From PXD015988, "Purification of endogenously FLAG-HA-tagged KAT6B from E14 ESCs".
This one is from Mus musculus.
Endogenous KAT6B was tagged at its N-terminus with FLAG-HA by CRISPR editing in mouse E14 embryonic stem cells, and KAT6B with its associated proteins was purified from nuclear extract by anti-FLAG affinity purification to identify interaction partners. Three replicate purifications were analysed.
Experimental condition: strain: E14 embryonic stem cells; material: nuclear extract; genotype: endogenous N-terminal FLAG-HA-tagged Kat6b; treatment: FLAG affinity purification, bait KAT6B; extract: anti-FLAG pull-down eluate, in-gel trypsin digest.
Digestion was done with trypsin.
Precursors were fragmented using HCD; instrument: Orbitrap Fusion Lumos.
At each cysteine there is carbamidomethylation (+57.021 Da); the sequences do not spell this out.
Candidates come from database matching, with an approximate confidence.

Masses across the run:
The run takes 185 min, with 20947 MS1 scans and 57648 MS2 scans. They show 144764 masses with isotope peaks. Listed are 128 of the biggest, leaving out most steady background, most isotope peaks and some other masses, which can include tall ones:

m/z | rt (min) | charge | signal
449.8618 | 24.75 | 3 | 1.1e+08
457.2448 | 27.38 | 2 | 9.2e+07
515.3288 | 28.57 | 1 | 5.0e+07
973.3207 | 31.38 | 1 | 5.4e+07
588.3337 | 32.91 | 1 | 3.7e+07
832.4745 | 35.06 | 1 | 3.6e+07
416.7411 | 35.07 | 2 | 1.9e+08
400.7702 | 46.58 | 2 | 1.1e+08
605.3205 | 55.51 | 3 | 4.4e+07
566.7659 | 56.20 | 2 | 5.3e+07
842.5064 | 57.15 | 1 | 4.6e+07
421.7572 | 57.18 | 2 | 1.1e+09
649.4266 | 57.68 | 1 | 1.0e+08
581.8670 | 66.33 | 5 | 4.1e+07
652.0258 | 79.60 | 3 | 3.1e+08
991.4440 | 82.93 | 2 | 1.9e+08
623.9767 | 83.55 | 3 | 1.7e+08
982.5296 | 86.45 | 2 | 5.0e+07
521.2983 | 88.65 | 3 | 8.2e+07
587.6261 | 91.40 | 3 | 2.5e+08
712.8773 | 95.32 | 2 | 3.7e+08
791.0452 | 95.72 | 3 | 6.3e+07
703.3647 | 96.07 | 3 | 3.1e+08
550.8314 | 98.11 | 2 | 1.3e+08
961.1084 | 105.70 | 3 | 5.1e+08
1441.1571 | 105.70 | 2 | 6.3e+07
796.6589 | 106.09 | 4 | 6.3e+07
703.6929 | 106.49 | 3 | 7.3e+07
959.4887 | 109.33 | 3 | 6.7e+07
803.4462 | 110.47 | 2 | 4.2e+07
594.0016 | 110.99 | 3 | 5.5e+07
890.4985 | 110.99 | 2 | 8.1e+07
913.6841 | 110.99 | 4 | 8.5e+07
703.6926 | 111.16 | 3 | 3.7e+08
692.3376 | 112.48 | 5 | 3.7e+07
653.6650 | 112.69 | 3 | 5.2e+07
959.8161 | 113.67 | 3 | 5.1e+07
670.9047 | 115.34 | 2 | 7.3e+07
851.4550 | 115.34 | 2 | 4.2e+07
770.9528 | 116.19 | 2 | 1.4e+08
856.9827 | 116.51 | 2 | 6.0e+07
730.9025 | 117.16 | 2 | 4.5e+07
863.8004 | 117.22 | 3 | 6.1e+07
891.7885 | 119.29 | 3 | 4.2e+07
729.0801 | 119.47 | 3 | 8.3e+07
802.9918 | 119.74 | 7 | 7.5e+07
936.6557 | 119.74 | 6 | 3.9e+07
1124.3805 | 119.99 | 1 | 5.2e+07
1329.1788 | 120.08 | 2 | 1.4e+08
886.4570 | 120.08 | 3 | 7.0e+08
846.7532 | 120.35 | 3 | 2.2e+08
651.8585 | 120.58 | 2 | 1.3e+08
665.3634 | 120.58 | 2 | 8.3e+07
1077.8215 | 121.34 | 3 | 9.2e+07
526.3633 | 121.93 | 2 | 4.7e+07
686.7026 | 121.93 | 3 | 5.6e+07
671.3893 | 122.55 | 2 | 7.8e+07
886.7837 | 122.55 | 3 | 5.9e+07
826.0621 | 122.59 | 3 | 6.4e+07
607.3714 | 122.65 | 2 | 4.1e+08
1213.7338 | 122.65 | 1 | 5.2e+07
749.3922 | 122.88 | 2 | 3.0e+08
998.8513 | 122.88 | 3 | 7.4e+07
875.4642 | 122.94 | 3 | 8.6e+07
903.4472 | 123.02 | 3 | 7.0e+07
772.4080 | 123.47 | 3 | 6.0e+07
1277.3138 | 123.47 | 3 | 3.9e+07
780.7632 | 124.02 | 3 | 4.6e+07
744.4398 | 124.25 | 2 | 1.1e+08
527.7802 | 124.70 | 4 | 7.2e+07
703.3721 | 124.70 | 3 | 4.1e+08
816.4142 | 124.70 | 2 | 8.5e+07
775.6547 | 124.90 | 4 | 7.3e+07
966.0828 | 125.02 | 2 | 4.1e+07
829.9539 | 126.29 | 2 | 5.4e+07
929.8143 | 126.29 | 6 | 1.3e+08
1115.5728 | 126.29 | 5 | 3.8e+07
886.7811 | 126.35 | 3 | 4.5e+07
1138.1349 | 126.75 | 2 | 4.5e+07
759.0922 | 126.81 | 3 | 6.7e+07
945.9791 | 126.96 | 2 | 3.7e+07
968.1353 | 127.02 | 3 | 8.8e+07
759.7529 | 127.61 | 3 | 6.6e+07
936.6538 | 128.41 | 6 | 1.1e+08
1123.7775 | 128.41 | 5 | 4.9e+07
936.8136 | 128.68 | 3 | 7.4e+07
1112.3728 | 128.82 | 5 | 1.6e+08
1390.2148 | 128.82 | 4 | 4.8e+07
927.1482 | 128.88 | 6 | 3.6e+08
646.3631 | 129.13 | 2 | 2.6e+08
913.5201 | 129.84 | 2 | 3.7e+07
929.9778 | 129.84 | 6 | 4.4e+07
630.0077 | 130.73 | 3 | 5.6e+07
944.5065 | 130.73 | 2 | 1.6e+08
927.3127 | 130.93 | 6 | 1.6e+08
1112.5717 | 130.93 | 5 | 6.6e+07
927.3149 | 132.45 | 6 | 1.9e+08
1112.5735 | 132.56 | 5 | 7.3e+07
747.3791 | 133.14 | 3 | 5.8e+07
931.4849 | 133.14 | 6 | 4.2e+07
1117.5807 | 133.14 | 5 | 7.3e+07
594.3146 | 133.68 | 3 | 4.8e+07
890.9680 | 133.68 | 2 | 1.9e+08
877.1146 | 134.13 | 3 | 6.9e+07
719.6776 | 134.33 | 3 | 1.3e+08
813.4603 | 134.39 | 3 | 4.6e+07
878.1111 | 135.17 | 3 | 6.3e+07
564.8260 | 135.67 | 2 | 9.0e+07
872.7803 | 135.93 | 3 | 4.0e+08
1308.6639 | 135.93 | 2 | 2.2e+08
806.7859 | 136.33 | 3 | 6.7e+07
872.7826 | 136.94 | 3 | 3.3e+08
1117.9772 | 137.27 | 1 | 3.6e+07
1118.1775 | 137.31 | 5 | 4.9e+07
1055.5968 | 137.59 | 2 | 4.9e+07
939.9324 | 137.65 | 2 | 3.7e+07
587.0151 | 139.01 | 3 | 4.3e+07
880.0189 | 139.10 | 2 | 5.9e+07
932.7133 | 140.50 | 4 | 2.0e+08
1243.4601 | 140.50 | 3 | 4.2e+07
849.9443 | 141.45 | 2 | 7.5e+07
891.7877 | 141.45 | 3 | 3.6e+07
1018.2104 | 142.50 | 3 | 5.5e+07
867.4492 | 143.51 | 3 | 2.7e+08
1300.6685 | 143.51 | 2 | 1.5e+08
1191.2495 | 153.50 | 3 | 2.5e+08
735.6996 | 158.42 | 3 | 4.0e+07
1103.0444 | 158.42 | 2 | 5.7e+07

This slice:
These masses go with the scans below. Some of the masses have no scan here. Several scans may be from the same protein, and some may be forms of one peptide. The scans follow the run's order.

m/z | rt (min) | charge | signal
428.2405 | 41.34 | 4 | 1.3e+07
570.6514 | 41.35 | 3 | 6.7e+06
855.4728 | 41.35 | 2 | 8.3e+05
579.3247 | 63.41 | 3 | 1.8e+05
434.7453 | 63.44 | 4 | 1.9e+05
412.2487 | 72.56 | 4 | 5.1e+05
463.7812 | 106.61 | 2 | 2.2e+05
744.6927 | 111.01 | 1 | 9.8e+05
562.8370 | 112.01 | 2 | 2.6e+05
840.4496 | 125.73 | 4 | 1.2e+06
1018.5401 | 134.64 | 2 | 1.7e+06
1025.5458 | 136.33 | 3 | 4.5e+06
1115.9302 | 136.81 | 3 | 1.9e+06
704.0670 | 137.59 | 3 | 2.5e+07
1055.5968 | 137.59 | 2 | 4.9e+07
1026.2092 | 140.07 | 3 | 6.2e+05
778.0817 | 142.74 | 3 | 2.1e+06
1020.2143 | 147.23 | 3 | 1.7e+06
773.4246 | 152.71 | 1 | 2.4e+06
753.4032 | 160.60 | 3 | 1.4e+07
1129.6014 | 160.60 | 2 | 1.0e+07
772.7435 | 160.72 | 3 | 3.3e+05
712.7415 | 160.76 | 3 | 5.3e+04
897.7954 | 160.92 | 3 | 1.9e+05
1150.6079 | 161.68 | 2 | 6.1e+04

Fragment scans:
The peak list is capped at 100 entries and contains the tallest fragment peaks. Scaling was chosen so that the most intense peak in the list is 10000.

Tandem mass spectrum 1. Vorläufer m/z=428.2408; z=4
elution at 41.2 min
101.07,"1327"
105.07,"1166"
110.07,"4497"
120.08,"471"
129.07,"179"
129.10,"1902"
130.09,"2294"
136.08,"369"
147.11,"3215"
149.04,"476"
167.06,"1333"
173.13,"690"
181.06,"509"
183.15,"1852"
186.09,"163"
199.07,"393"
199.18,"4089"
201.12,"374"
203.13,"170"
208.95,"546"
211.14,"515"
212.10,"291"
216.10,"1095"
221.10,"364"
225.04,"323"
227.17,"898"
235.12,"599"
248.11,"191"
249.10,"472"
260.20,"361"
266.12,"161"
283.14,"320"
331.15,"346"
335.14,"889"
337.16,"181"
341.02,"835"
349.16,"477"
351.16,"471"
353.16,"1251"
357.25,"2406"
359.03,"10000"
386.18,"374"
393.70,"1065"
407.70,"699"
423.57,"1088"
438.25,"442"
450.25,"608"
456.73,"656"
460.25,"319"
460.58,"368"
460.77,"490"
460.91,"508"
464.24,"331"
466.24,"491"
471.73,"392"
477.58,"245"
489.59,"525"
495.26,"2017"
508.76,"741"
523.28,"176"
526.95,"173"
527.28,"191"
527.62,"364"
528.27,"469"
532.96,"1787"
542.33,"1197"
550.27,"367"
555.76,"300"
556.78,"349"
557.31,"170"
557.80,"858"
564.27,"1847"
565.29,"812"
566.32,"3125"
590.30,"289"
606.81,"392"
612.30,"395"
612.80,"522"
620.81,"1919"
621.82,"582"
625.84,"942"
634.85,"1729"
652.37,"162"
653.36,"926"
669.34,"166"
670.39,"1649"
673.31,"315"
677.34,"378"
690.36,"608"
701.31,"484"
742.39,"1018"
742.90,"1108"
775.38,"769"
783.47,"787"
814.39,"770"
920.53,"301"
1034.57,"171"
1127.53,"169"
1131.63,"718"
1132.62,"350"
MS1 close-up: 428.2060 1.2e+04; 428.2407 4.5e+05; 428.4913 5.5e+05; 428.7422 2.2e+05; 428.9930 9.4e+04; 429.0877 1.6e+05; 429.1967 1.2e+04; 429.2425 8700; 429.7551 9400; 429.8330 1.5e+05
Ranking:
- ILSQHPNHLQGQPIK, very strong, 99%
Protein: Myb-binding protein 1A (Mybbp1a, Q7TPV4)
Matched peaks: 110.07 (imm(H)), 199.18 (a2), 147.11 (y1), 566.32 (y10^2+), 357.25 (y3), 130.09 (y1-NH3), 495.26 (y13^3+), 129.10 (y1-H2O), 183.15 (int. PI-CO), 532.96 (y14^3+), 634.85 (y11^2+), 670.39 (y6), 101.07 (imm(Q)), 353.16 (int. SQH), 542.33 (y5), 742.90 (y13^2+ M+1), 216.10 (int. SQ), 423.57 (y11^3+), 742.39 (y13^2+), 653.36 (y6-NH3), 227.17 (b2), 335.14 (int. SQH-H2O), 557.80 (y10-NH3^2+), 783.47 (y7), 1131.63 (y10), 173.13 (int. LS-CO), 690.36 (y12-NH3^2+), 235.12 (int. HP), 211.14 (int. PI), 466.24 (int. LSQH), 460.77 (y8^2+), 349.16 (int. HPN), 201.12 (int. LS), 260.20 (y2), 464.24 (b8^2+), 283.14 (int. GQP), 920.53 (y8), 212.10 (int. PN), 590.30 (int. PNHLQ), 1034.57 (y9), 186.09 (int. QG), 266.12 (int. QH)

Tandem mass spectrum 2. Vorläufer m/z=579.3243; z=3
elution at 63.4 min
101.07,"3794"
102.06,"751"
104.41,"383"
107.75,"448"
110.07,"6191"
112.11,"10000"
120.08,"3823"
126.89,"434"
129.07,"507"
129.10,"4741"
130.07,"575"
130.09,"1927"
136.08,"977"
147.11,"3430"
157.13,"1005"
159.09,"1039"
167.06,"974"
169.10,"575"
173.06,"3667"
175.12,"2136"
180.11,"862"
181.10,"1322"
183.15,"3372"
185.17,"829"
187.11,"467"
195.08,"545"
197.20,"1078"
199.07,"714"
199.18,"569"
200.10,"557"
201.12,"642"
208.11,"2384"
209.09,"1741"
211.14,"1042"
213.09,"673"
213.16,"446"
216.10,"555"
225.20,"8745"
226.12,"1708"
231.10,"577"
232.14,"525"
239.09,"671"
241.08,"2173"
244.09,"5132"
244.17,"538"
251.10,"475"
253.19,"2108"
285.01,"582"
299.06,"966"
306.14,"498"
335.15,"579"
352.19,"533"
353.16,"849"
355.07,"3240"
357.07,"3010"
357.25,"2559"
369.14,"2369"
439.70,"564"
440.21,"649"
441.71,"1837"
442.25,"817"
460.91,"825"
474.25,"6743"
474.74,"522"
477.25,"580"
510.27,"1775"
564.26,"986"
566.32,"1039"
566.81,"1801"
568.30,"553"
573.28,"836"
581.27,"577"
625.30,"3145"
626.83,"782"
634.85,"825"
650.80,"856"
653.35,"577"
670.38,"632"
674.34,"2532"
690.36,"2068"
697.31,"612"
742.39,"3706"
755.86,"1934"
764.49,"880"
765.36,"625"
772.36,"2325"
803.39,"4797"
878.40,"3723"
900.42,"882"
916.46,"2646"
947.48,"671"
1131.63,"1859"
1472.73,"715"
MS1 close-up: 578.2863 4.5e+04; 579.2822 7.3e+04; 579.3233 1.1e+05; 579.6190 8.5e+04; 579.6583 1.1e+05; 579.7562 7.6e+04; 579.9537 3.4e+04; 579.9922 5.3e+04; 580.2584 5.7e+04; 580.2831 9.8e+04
Against scan 1, the neutral mass is about 26.02 Da heavier. Recurring here: scan 1's y1, y3, y6, y10, y10^2+, y11^2+ and y13^2+. Moved by the same mass, divided by the ion's charge: that scan's b2 to 253.19, b8^2+ to 477.25.
Ranking:
- [Delta:H(2)C(2)]-ILSQHPNHLQGQPIK, strong, 85%
- other, very weak, 15%
Protein: Myb-binding protein 1A (Mybbp1a, Q7TPV4)
Matched peaks: 112.11 (a1), 225.20 (a2), 110.07 (imm(H)), 129.10 (y1-H2O), 101.07 (imm(Q)), 742.39 (y13^2+), 147.11 (y1), 357.25 (y3), 253.19 (b2), 690.36 (b12^2+), 130.09 (y1-NH3), 1131.63 (y10), 566.32 (y10^2+), 353.16 (int. SQH), 634.85 (y11^2+), 670.38 (y6), 477.25 (b8^2+), 335.15 (int. SQH-H2O), 653.35 (y6-NH3)

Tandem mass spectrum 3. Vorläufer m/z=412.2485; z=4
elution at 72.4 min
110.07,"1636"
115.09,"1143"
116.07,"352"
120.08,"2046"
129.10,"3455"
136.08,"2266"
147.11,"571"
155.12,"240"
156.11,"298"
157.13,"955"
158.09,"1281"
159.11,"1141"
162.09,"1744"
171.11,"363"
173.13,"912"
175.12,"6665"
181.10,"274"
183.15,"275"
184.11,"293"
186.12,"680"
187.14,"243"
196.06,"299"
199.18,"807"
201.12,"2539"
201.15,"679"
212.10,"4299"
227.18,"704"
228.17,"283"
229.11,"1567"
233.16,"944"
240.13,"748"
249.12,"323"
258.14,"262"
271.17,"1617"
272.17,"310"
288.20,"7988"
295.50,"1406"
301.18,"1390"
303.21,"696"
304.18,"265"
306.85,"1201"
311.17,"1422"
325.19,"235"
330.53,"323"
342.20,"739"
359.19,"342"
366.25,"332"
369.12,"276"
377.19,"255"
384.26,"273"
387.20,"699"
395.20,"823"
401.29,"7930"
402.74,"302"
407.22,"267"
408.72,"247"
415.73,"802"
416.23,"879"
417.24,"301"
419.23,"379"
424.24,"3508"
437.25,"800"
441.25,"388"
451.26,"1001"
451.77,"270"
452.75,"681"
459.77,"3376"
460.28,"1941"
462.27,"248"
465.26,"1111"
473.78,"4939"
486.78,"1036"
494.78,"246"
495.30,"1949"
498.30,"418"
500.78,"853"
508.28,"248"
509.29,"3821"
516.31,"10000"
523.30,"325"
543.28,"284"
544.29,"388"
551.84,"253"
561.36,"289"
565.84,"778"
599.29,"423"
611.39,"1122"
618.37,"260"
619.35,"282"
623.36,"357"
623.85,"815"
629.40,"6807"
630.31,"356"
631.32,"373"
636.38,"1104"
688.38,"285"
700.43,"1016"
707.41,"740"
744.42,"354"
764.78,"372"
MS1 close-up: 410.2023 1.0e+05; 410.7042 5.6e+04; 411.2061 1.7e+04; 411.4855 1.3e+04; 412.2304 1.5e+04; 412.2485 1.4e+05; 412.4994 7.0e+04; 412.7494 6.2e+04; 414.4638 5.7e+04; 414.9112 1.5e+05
Ranking:
- KEHKLPNVALDLLR, very strong, 99%
Protein: Myb-binding protein 1A (Mybbp1a, Q7TPV4)
Matched peaks: 516.31 (y4), 288.20 (y2), 401.29 (y3), 629.40 (y5), 175.12 (y1), 473.78 (b8^2+), 212.10 (int. PN), 509.29 (b9^2+), 424.24 (b7^2+), 110.07 (imm(H)), 271.17 (y2-NH3), 311.17 (int. PNV), 158.09 (y1-NH3), 611.39 (y5-H2O), 465.26 (b8-NH3^2+), 636.38 (b5), 700.43 (y6), 500.78 (b9-NH3^2+), 395.20 (b3), 199.18 (int. LL-CO), 415.73 (b7-NH3^2+), 565.84 (b10^2+), 240.13 (b2-H2O), 342.20 (y6-NH3^2+), 227.18 (int. LL), 201.15 (y3^2+), 498.30 (y4-H2O), 171.11 (int. VA), 523.30 (b4), 184.11 (int. PN-CO), 619.35 (b5-NH3), 384.26 (y3-NH3), 258.14 (b2), 618.37 (b5-H2O), 377.19 (b3-H2O)

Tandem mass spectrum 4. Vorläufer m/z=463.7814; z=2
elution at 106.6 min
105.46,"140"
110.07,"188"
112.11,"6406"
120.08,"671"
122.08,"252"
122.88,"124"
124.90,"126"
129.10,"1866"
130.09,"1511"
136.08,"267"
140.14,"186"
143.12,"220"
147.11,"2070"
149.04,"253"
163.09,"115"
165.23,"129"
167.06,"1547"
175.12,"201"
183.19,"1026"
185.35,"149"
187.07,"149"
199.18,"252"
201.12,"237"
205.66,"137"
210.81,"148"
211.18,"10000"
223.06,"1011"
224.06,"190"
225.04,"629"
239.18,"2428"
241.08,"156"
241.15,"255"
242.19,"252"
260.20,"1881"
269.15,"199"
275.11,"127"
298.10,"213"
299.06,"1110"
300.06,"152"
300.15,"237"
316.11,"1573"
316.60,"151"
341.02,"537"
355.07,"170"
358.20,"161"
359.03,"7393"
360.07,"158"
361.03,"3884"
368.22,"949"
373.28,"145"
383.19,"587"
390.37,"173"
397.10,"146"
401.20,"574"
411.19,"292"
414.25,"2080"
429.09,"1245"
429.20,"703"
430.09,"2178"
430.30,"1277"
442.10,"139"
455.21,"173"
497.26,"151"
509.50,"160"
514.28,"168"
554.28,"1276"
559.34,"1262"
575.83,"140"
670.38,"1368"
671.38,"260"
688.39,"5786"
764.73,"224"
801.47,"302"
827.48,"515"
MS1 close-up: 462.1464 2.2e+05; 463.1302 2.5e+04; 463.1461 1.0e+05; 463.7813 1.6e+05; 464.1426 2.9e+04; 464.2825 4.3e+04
Ranking:
- [Delta:H(2)C(2)]-VLEEGLLK, moderate, 80%
- other, very weak, 20%
Protein: Myb-binding protein 1A (Mybbp1a, Q7TPV4), if the peptide is right
Matched peaks: 211.18 (a2), 688.39 (y6), 239.18 (b2), 147.11 (y1), 260.20 (y2), 129.10 (y1-H2O), 316.11 (int. EEG), 130.09 (y1-NH3), 670.38 (y6-H2O), 430.30 (y4), 554.28 (b5), 559.34 (y5), 368.22 (b3), 429.20 (int. LEEG), 801.47 (y7), 242.19 (y2-H2O), 300.15 (int. EGL), 298.10 (int. EEG-H2O), 497.26 (b4), 187.07 (int. EG), 373.28 (y3)

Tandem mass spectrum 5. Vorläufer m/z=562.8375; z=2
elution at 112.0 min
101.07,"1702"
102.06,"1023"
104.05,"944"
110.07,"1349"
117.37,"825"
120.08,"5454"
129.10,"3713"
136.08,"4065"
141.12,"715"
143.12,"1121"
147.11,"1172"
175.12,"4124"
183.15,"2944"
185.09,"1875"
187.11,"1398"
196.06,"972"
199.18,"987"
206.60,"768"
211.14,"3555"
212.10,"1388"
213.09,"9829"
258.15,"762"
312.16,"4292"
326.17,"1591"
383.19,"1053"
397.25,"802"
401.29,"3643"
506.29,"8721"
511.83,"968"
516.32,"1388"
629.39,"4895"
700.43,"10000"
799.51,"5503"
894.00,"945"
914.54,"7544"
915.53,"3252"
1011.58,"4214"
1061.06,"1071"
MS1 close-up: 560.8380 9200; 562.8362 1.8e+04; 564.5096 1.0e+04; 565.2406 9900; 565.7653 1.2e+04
Compared with scan 3, the neutral mass is about 521.30 Da lighter. The peaks in common include that scan's y1, y3, y4, y5 and y6.
Ranking:
- LPN[Deamidated]VALDLLR, very strong, 99%
Protein: Myb-binding protein 1A (Mybbp1a, Q7TPV4)
Matched peaks: 700.43 (y6), 213.09 (int. PN[Deamidated]), 506.29 (y9^2+), 914.54 (y8), 799.51 (y7), 629.39 (y5), 312.16 (int. PN[Deamidated]V), 1011.58 (y9), 175.12 (y1), 401.29 (y3), 211.14 (b2), 183.15 (a2), 185.09 (int. PN[Deamidated]-CO), 326.17 (b3), 516.32 (y4), 383.19 (int. PN[Deamidated]VA)

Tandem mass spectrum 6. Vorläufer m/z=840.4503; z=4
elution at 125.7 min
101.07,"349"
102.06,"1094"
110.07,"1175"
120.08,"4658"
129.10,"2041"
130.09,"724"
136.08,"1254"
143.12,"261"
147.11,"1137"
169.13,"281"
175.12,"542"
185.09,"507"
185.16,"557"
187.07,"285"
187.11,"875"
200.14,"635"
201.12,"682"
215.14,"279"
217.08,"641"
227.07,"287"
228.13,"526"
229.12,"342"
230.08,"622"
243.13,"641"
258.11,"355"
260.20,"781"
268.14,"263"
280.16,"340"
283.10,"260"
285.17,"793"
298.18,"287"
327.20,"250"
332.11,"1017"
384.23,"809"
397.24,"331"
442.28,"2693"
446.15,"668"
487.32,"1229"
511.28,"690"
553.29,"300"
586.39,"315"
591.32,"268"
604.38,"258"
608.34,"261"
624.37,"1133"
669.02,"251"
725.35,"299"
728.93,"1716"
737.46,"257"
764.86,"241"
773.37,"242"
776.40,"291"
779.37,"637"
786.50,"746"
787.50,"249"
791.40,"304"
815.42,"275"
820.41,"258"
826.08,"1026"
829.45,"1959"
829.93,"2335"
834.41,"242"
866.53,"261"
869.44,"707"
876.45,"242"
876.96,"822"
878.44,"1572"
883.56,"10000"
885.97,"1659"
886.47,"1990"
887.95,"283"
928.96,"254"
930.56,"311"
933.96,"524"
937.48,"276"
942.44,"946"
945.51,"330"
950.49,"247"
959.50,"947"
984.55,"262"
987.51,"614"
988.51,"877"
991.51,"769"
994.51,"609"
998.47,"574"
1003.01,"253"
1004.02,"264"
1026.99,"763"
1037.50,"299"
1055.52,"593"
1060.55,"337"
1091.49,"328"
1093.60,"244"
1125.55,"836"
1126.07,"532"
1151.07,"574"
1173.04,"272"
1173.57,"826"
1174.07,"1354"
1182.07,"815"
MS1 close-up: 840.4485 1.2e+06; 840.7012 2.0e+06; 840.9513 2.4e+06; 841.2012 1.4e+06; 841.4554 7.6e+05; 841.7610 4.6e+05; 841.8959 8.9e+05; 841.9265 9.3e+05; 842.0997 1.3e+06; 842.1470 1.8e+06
Ranking:
- QRVPTKLESLM[Oxidation]GSVDLFSEDNIPSLVNILK, strong, 90%
Protein: Myb-binding protein 1A (Mybbp1a, Q7TPV4)
Matched peaks: 883.56 (y8), 120.08 (imm(F)), 442.28 (y8^2+), 129.10 (y1-H2O), 886.47 (b16^2+ M+1), 885.97 (b16^2+), 1174.07 (b21-NH3^2+ M+1), 487.32 (y4), 147.11 (y1), 624.37 (int. PSLVNI), 102.06 (imm(E)), 826.08 (b22^3+), 332.11 (int. SED), 959.50 (b17^2+), 187.11 (int. SV), 1173.57 (b21-NH3^2+), 876.96 (b16-H2O^2+), 1182.07 (b21^2+), 384.23 (b3), 285.17 (b2), 260.20 (y2), 786.50 (y7), 130.09 (y1-NH3), 511.28 (b9-H2O^2+), 201.12 (int. SL), 446.15 (int. SEDN), 217.08 (int. ES), 243.13 (int. LE), 200.14 (int. NI-CO), 230.08 (int. DN), 994.51 (b18-NH3^2+), 228.13 (int. NI), 185.09 (int. PS), 101.07 (a1), 229.12 (int. DL), 280.16 (int. VPT-H2O), 397.24 (int. PSLV), 586.39 (y5), 553.29 (b15^3+), 298.18 (int. VPT), 215.14 (int. LE-CO), 268.14 (b2-NH3), 866.53 (y8-NH3), 1003.01 (b18^2+), 669.02 (b18^3+), 327.20 (int. PTK), 950.49 (b17-H2O^2+)

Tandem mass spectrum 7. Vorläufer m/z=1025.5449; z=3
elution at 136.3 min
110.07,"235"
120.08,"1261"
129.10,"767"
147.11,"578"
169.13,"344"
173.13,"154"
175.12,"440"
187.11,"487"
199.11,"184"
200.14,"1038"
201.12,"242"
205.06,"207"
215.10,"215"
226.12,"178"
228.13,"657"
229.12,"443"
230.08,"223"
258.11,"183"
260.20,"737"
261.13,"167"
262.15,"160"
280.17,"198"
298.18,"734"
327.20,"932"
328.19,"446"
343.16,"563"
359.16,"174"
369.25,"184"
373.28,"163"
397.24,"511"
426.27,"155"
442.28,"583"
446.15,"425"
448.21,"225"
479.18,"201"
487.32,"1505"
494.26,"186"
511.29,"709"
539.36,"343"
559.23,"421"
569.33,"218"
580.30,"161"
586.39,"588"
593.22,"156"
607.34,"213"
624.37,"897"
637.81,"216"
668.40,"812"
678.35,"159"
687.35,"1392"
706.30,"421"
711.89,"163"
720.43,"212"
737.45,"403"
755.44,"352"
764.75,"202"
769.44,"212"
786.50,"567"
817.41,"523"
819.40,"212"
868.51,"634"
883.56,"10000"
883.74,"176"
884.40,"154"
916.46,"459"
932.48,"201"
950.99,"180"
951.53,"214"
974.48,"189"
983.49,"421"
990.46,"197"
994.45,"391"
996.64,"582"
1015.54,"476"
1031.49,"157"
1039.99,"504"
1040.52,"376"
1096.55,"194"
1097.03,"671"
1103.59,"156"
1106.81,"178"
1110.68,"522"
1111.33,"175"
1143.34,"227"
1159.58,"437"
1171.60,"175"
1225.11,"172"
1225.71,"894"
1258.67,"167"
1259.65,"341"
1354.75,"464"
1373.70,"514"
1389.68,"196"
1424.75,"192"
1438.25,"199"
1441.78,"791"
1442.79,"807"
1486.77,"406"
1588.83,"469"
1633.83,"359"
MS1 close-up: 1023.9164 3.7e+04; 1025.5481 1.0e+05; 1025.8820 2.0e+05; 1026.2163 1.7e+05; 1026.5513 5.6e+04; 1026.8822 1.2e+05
Relative to scan 6, this peptide measures about 284.16 Da lighter. Shared peaks include that scan's y1, y2, y4, y5, y7, y8 and y8^2+. Moved by the same mass, divided by the ion's charge: scan 6's b21^2+ to 1039.99 (b19^2+ here).
Ranking:
- VPTKLESLM[Oxidation]GSVDLFSEDNIPSLVNILK, very strong, 99%
Protein: Myb-binding protein 1A (Mybbp1a, Q7TPV4)
Matched peaks: 883.56 (y8), 487.32 (y4), 687.35 (b13^2+), 120.08 (imm(F)), 200.14 (int. NI-CO), 327.20 (int. PTK), 1225.71 (y11), 668.40 (b6), 1442.79 (y13 M+1), 1441.78 (y13), 129.10 (y1-H2O), 260.20 (y2), 298.18 (b3), 511.29 (int. PSLVN), 228.13 (int. NI), 868.51 (b8), 586.39 (y5), 442.28 (y8^2+), 996.64 (y9), 147.11 (y1), 786.50 (y7), 343.16 (int. DNI), 1110.68 (y10), 1373.70 (b13), 397.24 (int. PSLV), 1039.99 (b19^2+), 187.11 (int. SV), 1015.54 (b9), 1588.83 (y14), 1354.75 (y12), 916.46 (b17-H2O^2+), 328.19 (int. VDL), 229.12 (int. DL), 1159.58 (b11), 446.15 (int. SEDN), 1486.77 (b14), 1633.83 (b15), 755.44 (b7), 169.13 (a2), 539.36 (b5), 1259.65 (y23-H2O^2+), 201.12 (int. SL), 230.08 (int. DN), 215.10 (int. VD), 205.06 (int. M[Oxidation]G), 479.18 (int. FSED), 280.17 (b3-H2O), 1096.55 (b20^2+), 1424.75 (y13-NH3), 974.48 (b18-NH3^2+), 199.11 (int. PT), 359.16 (int. GSVD), 261.13 (int. LM[Oxidation]), 1258.67 (b12), 373.28 (y3), 580.30 (b11^2+), 678.35 (b13-H2O^2+), 1031.49 (b19-NH3^2+), 426.27 (b4)

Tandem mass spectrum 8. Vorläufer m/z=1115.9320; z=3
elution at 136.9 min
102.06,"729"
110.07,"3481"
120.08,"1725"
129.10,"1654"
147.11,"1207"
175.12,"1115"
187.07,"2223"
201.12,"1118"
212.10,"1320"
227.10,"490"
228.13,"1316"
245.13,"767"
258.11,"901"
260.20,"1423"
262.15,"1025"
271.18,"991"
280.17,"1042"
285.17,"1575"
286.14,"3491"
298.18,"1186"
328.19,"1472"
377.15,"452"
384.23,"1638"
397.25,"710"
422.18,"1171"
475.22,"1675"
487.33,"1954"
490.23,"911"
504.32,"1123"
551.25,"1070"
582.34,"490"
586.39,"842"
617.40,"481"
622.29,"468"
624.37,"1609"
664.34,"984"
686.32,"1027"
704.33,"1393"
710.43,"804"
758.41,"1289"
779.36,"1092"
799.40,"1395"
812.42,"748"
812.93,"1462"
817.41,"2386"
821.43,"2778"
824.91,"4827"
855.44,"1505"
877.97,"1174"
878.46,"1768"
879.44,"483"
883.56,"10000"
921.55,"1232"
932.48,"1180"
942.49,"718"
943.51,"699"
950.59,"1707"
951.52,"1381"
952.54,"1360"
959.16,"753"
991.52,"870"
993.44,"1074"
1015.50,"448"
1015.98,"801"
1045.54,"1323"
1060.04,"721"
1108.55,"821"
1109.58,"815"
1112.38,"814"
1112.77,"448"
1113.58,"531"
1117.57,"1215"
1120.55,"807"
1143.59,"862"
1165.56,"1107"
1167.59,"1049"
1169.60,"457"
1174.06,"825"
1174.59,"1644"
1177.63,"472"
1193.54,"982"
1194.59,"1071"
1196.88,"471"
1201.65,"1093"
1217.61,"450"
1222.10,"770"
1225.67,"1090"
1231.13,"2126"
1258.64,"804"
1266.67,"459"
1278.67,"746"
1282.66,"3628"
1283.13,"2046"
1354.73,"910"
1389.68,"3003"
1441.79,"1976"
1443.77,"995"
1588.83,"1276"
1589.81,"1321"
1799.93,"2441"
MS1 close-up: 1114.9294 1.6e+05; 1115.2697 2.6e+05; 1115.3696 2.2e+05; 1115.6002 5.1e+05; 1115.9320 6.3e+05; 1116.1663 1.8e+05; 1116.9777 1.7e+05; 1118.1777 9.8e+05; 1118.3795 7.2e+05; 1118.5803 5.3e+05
Ranking:
- QRVPTKLESLMGSVDLFSEDNIPSLVNILK via the M+3 peak, moderate, 65%
- QRVPTKLESLMGSVDLFSEDN[Deamidated]IPSLVNILK via the M+2 peak, very weak, 30%
Deamidation and a 13C precursor both add about 1 Da.
Protein: Myb-binding protein 1A (Mybbp1a, Q7TPV4)
Matched peaks (first sequence): 883.56 (y8), 821.43 (b15^2+), 1799.93 (y16-NH3), 1441.79 (y13), 487.33 (y4), 120.08 (imm(F)), 129.10 (y1-H2O), 384.23 (b3), 624.37 (int. PSLVNI), 285.17 (b2), 328.19 (int. VDL), 812.93 (b15-NH3^2+), 260.20 (y2), 951.52 (b17^2+), 952.54 (b8), 1588.83 (y14), 147.11 (y1), 298.18 (int. VPT), 877.97 (b16^2+), 1165.56 (b21-NH3^2+), 280.17 (int. VPT-H2O), 1354.73 (y12), 1143.59 (y21-H2O^2+), 586.39 (y5), 1174.06 (b21^2+), 1108.55 (b20-NH3^2+), 710.43 (b6), 1222.10 (b22-NH3^2+), 812.42 (b15-H2O^2+), 102.06 (imm(E)), 942.49 (b17-H2O^2+), 397.25 (int. PSLV), 582.34 (b5), 1266.67 (b11-NH3)

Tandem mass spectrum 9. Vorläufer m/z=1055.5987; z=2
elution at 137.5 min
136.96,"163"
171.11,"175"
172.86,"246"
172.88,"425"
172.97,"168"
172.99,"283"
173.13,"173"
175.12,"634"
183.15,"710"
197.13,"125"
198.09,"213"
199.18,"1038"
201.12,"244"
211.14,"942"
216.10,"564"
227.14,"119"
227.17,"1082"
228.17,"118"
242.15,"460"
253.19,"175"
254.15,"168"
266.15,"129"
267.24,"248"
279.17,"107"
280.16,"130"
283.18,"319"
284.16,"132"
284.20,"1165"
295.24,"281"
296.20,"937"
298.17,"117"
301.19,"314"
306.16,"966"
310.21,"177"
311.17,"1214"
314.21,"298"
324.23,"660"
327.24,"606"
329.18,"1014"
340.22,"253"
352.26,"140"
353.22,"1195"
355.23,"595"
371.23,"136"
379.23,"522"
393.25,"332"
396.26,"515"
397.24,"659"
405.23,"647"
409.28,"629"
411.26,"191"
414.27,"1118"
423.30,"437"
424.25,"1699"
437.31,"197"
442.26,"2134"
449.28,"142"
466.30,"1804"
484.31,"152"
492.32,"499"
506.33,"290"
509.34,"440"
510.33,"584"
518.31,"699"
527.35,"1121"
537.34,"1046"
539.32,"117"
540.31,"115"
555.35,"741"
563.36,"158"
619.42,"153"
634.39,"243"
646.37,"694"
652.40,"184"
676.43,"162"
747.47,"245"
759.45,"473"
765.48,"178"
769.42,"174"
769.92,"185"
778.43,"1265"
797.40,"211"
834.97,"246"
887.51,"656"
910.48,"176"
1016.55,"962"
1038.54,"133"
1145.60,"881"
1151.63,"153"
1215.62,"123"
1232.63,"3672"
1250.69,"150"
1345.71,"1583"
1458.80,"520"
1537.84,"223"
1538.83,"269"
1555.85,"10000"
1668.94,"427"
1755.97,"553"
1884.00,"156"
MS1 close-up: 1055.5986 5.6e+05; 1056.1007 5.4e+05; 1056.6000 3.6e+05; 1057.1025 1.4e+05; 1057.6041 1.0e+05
Ranking:
- LLGASLPLLSEEQLQLVMR, very strong, 99%
Protein: Myb-binding protein 1A (Mybbp1a, Q7TPV4)
Matched peaks: 1555.85 (y13), 1232.63 (y10), 442.26 (b5), 424.25 (b5-H2O), 1345.71 (y11), 778.43 (y13^2+), 284.20 (b3), 527.35 (a6), 414.27 (a5), 227.17 (b2), 537.34 (b6-H2O), 199.18 (a2), 329.18 (int. LGAS), 306.16 (y2), 1016.55 (y8), 211.14 (int. LP), 296.20 (int. LLS-H2O), 1145.60 (y9), 555.35 (b6), 183.15 (int. LP-CO), 518.31 (y4), 646.37 (y5), 324.23 (int. LPL), 887.51 (y7), 405.23 (y3), 175.12 (y1), 327.24 (a4), 355.23 (b4), 216.10 (int. GAS), 1755.97 (y15), 1458.80 (y12), 759.45 (y6), 242.15 (int. QL), 1668.94 (y14), 314.21 (int. LLS), 1538.83 (y13-NH3), 834.97 (y14^2+), 747.47 (b8-H2O), 201.12 (int. SL), 634.39 (b7-H2O), 1537.84 (y13-H2O), 198.09 (int. GAS-H2O), 437.31 (int. LPLL), 411.26 (int. SLPL), 769.92 (y13-NH3^2+), 652.40 (b7), 765.48 (b8), 171.11 (int. LG), 769.42 (y13-H2O^2+), 173.13 (int. SL-CO), 280.16 (int. SLP-H2O), 298.17 (int. SLP), 540.31 (int. PLLSE)

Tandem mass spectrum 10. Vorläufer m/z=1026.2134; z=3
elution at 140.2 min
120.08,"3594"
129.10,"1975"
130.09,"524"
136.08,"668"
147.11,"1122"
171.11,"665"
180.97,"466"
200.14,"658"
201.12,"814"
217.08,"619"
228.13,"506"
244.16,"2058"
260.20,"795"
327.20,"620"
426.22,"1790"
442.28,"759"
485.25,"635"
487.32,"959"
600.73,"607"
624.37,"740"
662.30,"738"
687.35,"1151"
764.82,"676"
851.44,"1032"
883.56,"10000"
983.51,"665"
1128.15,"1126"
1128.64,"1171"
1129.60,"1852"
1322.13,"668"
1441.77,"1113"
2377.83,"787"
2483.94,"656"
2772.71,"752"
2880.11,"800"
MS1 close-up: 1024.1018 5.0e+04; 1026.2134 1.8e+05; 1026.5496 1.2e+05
Ranking:
- VPTKLESLM[Oxidation]GSVDLFSEDNIPSLVNILK via the M+2 peak, weak, 55%
- other, weak, 45%
Protein: Myb-binding protein 1A (Mybbp1a, Q7TPV4), if the peptide is right
Matched peaks: 883.56 (y8), 120.08 (imm(F)), 244.16 (y4^2+), 129.10 (y1-H2O), 687.35 (b13^2+), 147.11 (y1), 1441.77 (y13), 487.32 (y4), 201.12 (int. SL), 260.20 (y2), 442.28 (y8^2+), 624.37 (int. PSLVNI), 200.14 (int. NI-CO), 327.20 (int. PTK), 217.08 (int. ES), 130.09 (y1-NH3), 228.13 (int. NI)

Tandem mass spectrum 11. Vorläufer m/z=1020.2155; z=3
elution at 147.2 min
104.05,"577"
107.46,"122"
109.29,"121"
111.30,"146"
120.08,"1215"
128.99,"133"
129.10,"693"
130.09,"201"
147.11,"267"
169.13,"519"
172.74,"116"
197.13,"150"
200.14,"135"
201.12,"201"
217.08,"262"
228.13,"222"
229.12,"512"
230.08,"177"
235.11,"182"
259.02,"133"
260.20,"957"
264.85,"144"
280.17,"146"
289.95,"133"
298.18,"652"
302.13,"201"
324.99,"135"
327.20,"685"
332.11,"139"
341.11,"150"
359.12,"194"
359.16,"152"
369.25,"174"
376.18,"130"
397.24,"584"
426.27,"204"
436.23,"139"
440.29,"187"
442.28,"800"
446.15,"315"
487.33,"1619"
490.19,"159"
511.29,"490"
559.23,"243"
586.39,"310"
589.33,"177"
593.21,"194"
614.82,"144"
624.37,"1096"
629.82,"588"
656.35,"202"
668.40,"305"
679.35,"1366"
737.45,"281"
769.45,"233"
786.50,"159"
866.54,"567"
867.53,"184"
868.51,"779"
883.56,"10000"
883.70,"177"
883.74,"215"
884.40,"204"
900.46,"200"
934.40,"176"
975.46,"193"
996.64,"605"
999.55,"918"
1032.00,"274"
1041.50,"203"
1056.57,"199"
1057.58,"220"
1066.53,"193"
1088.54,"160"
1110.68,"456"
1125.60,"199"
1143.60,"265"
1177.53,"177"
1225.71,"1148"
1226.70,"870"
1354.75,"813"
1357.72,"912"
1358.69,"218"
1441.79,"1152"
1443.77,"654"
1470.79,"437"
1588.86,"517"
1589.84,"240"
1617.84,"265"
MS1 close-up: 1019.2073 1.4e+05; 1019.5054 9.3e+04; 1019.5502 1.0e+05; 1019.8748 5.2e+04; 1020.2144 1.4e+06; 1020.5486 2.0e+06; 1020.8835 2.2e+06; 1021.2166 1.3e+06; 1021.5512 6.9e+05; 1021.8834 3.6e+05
Relative to scan 7, the neutral mass is about 15.99 Da lighter. Shared peaks include that scan's y8, y8^2+, y9, y10, y11, y12, y13 and y14. Shifted by that mass, divided by the ion's charge: scan 7's b9 to 999.55, b11 to 1143.60, b13 to 1357.72, b13^2+ to 679.35, b14 to 1470.79.
Ranking:
- VPTKLESLMGSVDLFSEDNIPSLVNILK, very strong, 99%
Protein: Myb-binding protein 1A (Mybbp1a, Q7TPV4)
Matched peaks: 883.56 (y8), 487.33 (y4), 679.35 (b13^2+), 120.08 (imm(F)), 1441.79 (y13), 1225.71 (y11), 624.37 (int. PSLVNI), 260.20 (y2), 999.55 (b9), 1357.72 (b13), 1354.75 (y12), 442.28 (y8^2+), 868.51 (b8), 129.10 (y1-H2O), 327.20 (int. PTK), 298.18 (b3), 996.64 (y9), 397.24 (int. PSLV), 104.05 (imm(M)), 866.54 (y8-NH3), 169.13 (a2), 1588.86 (y14), 229.12 (int. DL), 511.29 (int. PSLVN), 1110.68 (y10), 1470.79 (b14), 446.15 (int. SEDN), 586.39 (y5), 668.40 (b6), 1032.00 (b19^2+), 147.11 (y1), 1617.84 (b15), 1143.60 (b11), 217.08 (int. ES), 228.13 (int. NI), 426.27 (b4), 201.12 (int. SL), 302.13 (int. SVD), 130.09 (y1-NH3), 900.46 (y16-NH3^2+), 1056.57 (b10), 1125.60 (b11-H2O), 359.12 (int. EDN), 440.29 (int. PTKL), 235.11 (int. FS), 230.08 (int. DN), 1088.54 (b20^2+), 786.50 (y7), 359.16 (int. GSVD), 197.13 (b2), 341.11 (int. EDN-H2O), 280.17 (b3-H2O), 332.11 (int. SED), 200.14 (int. NI-CO), 376.18 (int. DLF)

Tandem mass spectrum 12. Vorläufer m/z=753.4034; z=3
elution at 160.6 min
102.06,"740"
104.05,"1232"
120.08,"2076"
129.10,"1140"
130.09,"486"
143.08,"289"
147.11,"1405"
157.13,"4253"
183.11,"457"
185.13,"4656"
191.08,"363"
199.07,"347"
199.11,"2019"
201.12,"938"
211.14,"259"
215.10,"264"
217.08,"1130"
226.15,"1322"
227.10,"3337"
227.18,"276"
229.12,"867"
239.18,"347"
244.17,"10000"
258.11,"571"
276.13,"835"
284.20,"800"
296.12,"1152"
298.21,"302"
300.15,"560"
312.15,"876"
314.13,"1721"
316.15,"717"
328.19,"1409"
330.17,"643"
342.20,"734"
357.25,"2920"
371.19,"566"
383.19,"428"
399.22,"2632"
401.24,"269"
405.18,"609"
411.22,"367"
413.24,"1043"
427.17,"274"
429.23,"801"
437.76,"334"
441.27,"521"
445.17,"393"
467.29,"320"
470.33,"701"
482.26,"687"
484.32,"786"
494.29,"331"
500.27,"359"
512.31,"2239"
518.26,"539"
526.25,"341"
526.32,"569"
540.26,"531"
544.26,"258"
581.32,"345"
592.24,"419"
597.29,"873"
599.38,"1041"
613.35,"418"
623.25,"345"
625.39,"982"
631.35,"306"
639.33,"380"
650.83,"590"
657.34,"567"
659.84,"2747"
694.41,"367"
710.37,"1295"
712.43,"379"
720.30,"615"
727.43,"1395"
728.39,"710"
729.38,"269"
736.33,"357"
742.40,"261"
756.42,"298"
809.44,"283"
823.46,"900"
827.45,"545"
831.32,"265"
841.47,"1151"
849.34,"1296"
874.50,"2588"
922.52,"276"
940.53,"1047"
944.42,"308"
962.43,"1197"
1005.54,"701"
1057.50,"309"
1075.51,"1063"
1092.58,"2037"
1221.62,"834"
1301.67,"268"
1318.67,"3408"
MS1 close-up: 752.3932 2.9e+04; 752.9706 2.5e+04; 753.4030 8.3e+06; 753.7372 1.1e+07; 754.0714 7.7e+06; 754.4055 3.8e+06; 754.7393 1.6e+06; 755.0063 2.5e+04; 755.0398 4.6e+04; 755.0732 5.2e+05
Ranking:
- ALVDILSEVPESMFQEILPK, very strong, 99%
Protein: Myb-binding protein 1A (Mybbp1a, Q7TPV4)
Matched peaks: 244.17 (y2), 185.13 (b2), 157.13 (a2), 1318.67 (y11), 227.10 (int. PE), 357.25 (y3), 659.84 (y11^2+), 399.22 (b4), 874.50 (y7), 512.31 (b5), 120.08 (imm(F)), 1092.58 (y9), 199.11 (int. PE-CO), 314.13 (int. PES), 328.19 (int. LVD), 147.11 (y1), 727.43 (y6), 226.15 (y2-H2O), 104.05 (imm(M)), 296.12 (int. PES-H2O), 841.47 (b8), 129.10 (y1-H2O), 217.08 (int. SE), 940.53 (b9), 599.38 (y5), 625.39 (b6), 201.12 (int. LS), 823.46 (b8-H2O), 312.15 (int. LSE-H2O), 229.12 (int. DI), 276.13 (int. FQ), 1221.62 (y10), 429.23 (int. DILS), 284.20 (b3), 102.06 (imm(E)), 342.20 (int. DIL), 316.15 (int. SEV), 470.33 (y4), 1005.54 (y8), 330.17 (int. LSE), 720.30 (int. PESMFQ), 405.18 (int. FQE), 650.83 (y11-H2O^2+), 258.11 (int. QE), 371.19 (int. QEI), 518.26 (int. FQEI), 441.27 (int. LVDI), 130.09 (y1-NH3), 183.11 (int. LS-H2O), 592.24 (int. PESMF), 445.17 (int. PESM), 712.43 (b7), 694.41 (b7-H2O), 199.07 (int. SE-H2O), 437.76 (y7^2+), 494.29 (b5-H2O), 922.52 (b9-H2O), 227.18 (int. IL), 215.10 (int. VD), 211.14 (int. LP)

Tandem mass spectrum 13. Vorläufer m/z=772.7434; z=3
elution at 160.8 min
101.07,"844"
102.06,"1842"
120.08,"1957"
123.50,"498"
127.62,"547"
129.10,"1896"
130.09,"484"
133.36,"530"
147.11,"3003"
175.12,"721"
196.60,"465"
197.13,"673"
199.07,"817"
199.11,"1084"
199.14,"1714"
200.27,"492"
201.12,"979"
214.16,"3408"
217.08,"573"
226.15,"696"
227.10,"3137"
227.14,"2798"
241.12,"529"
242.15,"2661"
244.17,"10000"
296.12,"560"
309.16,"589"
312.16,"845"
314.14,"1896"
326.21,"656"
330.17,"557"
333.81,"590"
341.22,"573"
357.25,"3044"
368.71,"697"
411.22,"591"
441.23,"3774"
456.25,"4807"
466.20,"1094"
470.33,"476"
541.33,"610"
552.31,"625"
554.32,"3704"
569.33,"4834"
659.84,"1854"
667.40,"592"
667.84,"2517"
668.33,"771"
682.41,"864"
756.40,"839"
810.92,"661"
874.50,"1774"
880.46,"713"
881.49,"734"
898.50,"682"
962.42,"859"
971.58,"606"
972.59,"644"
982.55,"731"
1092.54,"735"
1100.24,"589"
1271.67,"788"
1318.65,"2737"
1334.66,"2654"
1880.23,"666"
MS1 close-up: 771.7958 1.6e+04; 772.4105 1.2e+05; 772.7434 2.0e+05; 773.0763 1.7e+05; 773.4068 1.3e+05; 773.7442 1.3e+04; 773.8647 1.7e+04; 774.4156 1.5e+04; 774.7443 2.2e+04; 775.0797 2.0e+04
Against scan 12, this peptide measures about 58.02 Da heavier. Recurring here: scan 12's y1, y2, y3, y4 and y7.
Ranking:
- [Acetyl]-ALVDILSEVPESM[Oxidation]FQEILPK, strong, 90%
Protein: Myb-binding protein 1A (Mybbp1a, Q7TPV4)
Matched peaks: 244.17 (y2), 441.23 (b4), 554.32 (b5), 227.10 (int. PE), 357.25 (y3), 147.11 (y1), 227.14 (b2), 1334.66 (y11), 667.84 (y11^2+), 120.08 (imm(F)), 129.10 (y1-H2O), 314.14 (int. PES), 102.06 (imm(E)), 874.50 (y7), 199.14 (a2), 199.11 (int. PE-CO), 201.12 (int. LS), 312.16 (int. LSE-H2O), 101.07 (imm(Q)), 199.07 (int. SE-H2O), 982.55 (b9), 226.15 (y2-H2O), 197.13 (int. VP), 326.21 (b3), 667.40 (b6), 217.08 (int. SE), 296.12 (int. PES-H2O), 330.17 (int. LSE), 130.09 (y1-NH3), 470.33 (y4)

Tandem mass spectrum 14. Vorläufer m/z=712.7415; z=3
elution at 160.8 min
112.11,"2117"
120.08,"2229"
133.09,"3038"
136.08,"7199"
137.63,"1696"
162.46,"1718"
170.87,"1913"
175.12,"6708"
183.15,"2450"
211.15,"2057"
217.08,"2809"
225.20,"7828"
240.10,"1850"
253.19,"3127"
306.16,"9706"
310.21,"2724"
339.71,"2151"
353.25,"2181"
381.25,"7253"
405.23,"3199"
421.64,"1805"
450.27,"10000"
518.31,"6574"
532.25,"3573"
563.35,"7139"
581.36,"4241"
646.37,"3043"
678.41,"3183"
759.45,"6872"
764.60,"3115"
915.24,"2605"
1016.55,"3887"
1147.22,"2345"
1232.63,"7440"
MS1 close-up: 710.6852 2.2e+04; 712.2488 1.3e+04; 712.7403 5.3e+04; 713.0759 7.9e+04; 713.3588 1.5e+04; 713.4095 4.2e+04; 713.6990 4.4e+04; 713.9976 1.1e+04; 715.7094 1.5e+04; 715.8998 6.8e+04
Compared with scan 9, this peptide measures about 26.02 Da heavier. Shared peaks include that scan's y1, y2, y3, y4, y5, y6, y8 and y10. Shifted by that mass: scan 9's b2 to 253.19, b3 to 310.21, b4 to 381.25, b7 to 678.41.
Ranking:
- [Delta:H(2)C(2)]-LLGASLPLLSEEQLQLVMR, strong, 90%
Protein: Myb-binding protein 1A (Mybbp1a, Q7TPV4)
Matched peaks: 450.27 (b5-H2O), 306.16 (y2), 225.20 (a2), 1232.63 (y10), 381.25 (b4), 563.35 (b6-H2O), 759.45 (y6), 175.12 (y1), 518.31 (y4), 1016.55 (y8), 405.23 (y3), 678.41 (b7), 253.19 (b2), 646.37 (y5), 217.08 (int. SE), 310.21 (b3), 183.15 (int. LP-CO), 353.25 (a4), 112.11 (a1), 211.15 (int. LP)

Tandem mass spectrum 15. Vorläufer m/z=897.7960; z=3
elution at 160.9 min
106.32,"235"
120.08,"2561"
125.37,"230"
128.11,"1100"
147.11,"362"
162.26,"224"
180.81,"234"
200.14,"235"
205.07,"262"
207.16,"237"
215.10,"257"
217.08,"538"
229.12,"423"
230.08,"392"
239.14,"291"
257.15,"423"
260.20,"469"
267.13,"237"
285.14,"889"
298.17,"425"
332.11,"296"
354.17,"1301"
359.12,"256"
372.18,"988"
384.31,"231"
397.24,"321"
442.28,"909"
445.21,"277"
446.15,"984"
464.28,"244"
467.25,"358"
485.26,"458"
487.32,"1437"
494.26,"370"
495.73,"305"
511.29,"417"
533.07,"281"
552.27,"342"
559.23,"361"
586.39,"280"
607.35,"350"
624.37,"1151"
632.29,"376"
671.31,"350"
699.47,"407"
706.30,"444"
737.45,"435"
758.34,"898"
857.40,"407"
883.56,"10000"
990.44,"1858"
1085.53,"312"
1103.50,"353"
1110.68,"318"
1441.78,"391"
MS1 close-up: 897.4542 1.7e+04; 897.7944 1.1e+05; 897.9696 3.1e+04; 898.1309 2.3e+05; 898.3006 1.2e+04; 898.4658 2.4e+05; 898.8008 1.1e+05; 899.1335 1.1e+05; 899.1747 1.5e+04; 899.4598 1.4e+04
Relative to scan 7, this peptide measures about 383.25 Da lighter. Shared peaks include that scan's y1, y2, y4, y5, y8, y8^2+, y10 and y13. Moved by the same mass: scan 7's b6 to 285.14 (b2 here), b8 to 485.26 (b4 here), b9 to 632.29 (b5 here), b13 to 990.44 (b9 here).
Ranking:
- [Acetyl]-LESLM[Oxidation]GSVDLFSEDNIPSLVNILK, strong, 90%
Protein: Myb-binding protein 1A (Mybbp1a, Q7TPV4)
Matched peaks: 883.56 (y8), 120.08 (imm(F)), 990.44 (b9), 487.32 (y4), 354.17 (b3-H2O), 624.37 (int. PSLVNI), 128.11 (a1), 372.18 (b3), 446.15 (int. SEDN), 442.28 (y8^2+), 758.34 (b7-H2O), 285.14 (b2), 217.08 (int. ES), 260.20 (y2), 485.26 (b4), 298.17 (int. IPS), 229.12 (int. DL), 257.15 (a2), 511.29 (int. PSLVN), 857.40 (b8-H2O), 699.47 (y6), 230.08 (int. DN), 1441.78 (y13), 632.29 (b5), 147.11 (y1), 467.25 (b4-H2O), 671.31 (b6-H2O), 397.24 (int. PSLV), 1110.68 (y10), 332.11 (int. SED), 586.39 (y5), 205.07 (int. M[Oxidation]G), 215.10 (int. VD), 359.12 (int. EDN), 267.13 (b2-H2O)

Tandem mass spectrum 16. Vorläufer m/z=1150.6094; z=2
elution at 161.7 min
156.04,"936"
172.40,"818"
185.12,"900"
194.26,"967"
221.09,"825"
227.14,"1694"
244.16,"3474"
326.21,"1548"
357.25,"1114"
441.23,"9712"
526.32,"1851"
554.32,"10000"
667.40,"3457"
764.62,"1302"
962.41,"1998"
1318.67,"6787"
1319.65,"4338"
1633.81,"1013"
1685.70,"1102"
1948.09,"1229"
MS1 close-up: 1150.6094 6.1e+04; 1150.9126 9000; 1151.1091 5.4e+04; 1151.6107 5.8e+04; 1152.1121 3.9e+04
Ranking:
- [Acetyl]-ALVDILSEVPESMFQEILPK, weak, 40%
- other, weak, 60%
Protein: Myb-binding protein 1A (Mybbp1a, Q7TPV4), if the peptide is right
Matched peaks: 554.32 (b5), 441.23 (b4), 1318.67 (y11), 244.16 (y2), 667.40 (b6), 526.32 (a5), 227.14 (b2), 326.21 (b3), 357.25 (y3), 1633.81 (y14)

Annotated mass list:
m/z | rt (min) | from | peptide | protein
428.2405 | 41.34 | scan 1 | ILSQHPNHLQGQPIK | Mybbp1a
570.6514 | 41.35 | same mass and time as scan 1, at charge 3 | ILSQHPNHLQGQPIK | Mybbp1a
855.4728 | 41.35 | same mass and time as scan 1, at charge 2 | ILSQHPNHLQGQPIK | Mybbp1a
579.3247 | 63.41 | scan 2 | [Delta:H(2)C(2)]-ILSQHPNHLQGQPIK | Mybbp1a
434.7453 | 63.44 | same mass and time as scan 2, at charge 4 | [Delta:H(2)C(2)]-ILSQHPNHLQGQPIK | Mybbp1a
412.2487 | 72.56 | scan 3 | KEHKLPNVALDLLR | Mybbp1a
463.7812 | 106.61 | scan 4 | [Delta:H(2)C(2)]-VLEEGLLK (uncertain) | Mybbp1a, if the peptide is right
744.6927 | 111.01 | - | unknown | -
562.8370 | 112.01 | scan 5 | LPN[Deamidated]VALDLLR | Mybbp1a
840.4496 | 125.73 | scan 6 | QRVPTKLESLM[Oxidation]GSVDLFSEDNIPSLVNILK | Mybbp1a
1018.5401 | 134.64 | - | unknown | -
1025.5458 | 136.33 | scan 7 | VPTKLESLM[Oxidation]GSVDLFSEDNIPSLVNILK | Mybbp1a
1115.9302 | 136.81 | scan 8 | QRVPTKLESLMGSVDLFSEDNIPSLVNILK via the M+3 peak (uncertain) | Mybbp1a
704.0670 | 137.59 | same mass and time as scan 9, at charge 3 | LLGASLPLLSEEQLQLVMR | Mybbp1a
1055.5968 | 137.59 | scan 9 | LLGASLPLLSEEQLQLVMR | Mybbp1a
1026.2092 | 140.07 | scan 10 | VPTKLESLM[Oxidation]GSVDLFSEDNIPSLVNILK via the M+2 peak (uncertain) | Mybbp1a, if the peptide is right
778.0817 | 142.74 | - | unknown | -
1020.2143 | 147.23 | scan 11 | VPTKLESLMGSVDLFSEDNIPSLVNILK | Mybbp1a
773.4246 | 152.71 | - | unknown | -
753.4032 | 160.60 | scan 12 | ALVDILSEVPESMFQEILPK | Mybbp1a
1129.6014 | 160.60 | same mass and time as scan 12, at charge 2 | ALVDILSEVPESMFQEILPK | Mybbp1a
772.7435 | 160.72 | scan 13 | [Acetyl]-ALVDILSEVPESM[Oxidation]FQEILPK | Mybbp1a
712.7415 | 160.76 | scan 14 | [Delta:H(2)C(2)]-LLGASLPLLSEEQLQLVMR | Mybbp1a
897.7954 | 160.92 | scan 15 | [Acetyl]-LESLM[Oxidation]GSVDLFSEDNIPSLVNILK | Mybbp1a
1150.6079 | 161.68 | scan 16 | [Acetyl]-ALVDILSEVPESMFQEILPK (only a guess) | Mybbp1a, if the peptide is right

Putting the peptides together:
- Scans 1, 2, 3, 5, 6, 7, 8, 9, 11, 12, 13, 14 and 15: 8 peptides of Myb-binding protein 1A (Mybbp1a, Q7TPV4). These scans cover residues 163-197, 221-250, 258-271 and 306-324 of its 1344 residues. Scans 4, 10 and 16 may belong here too.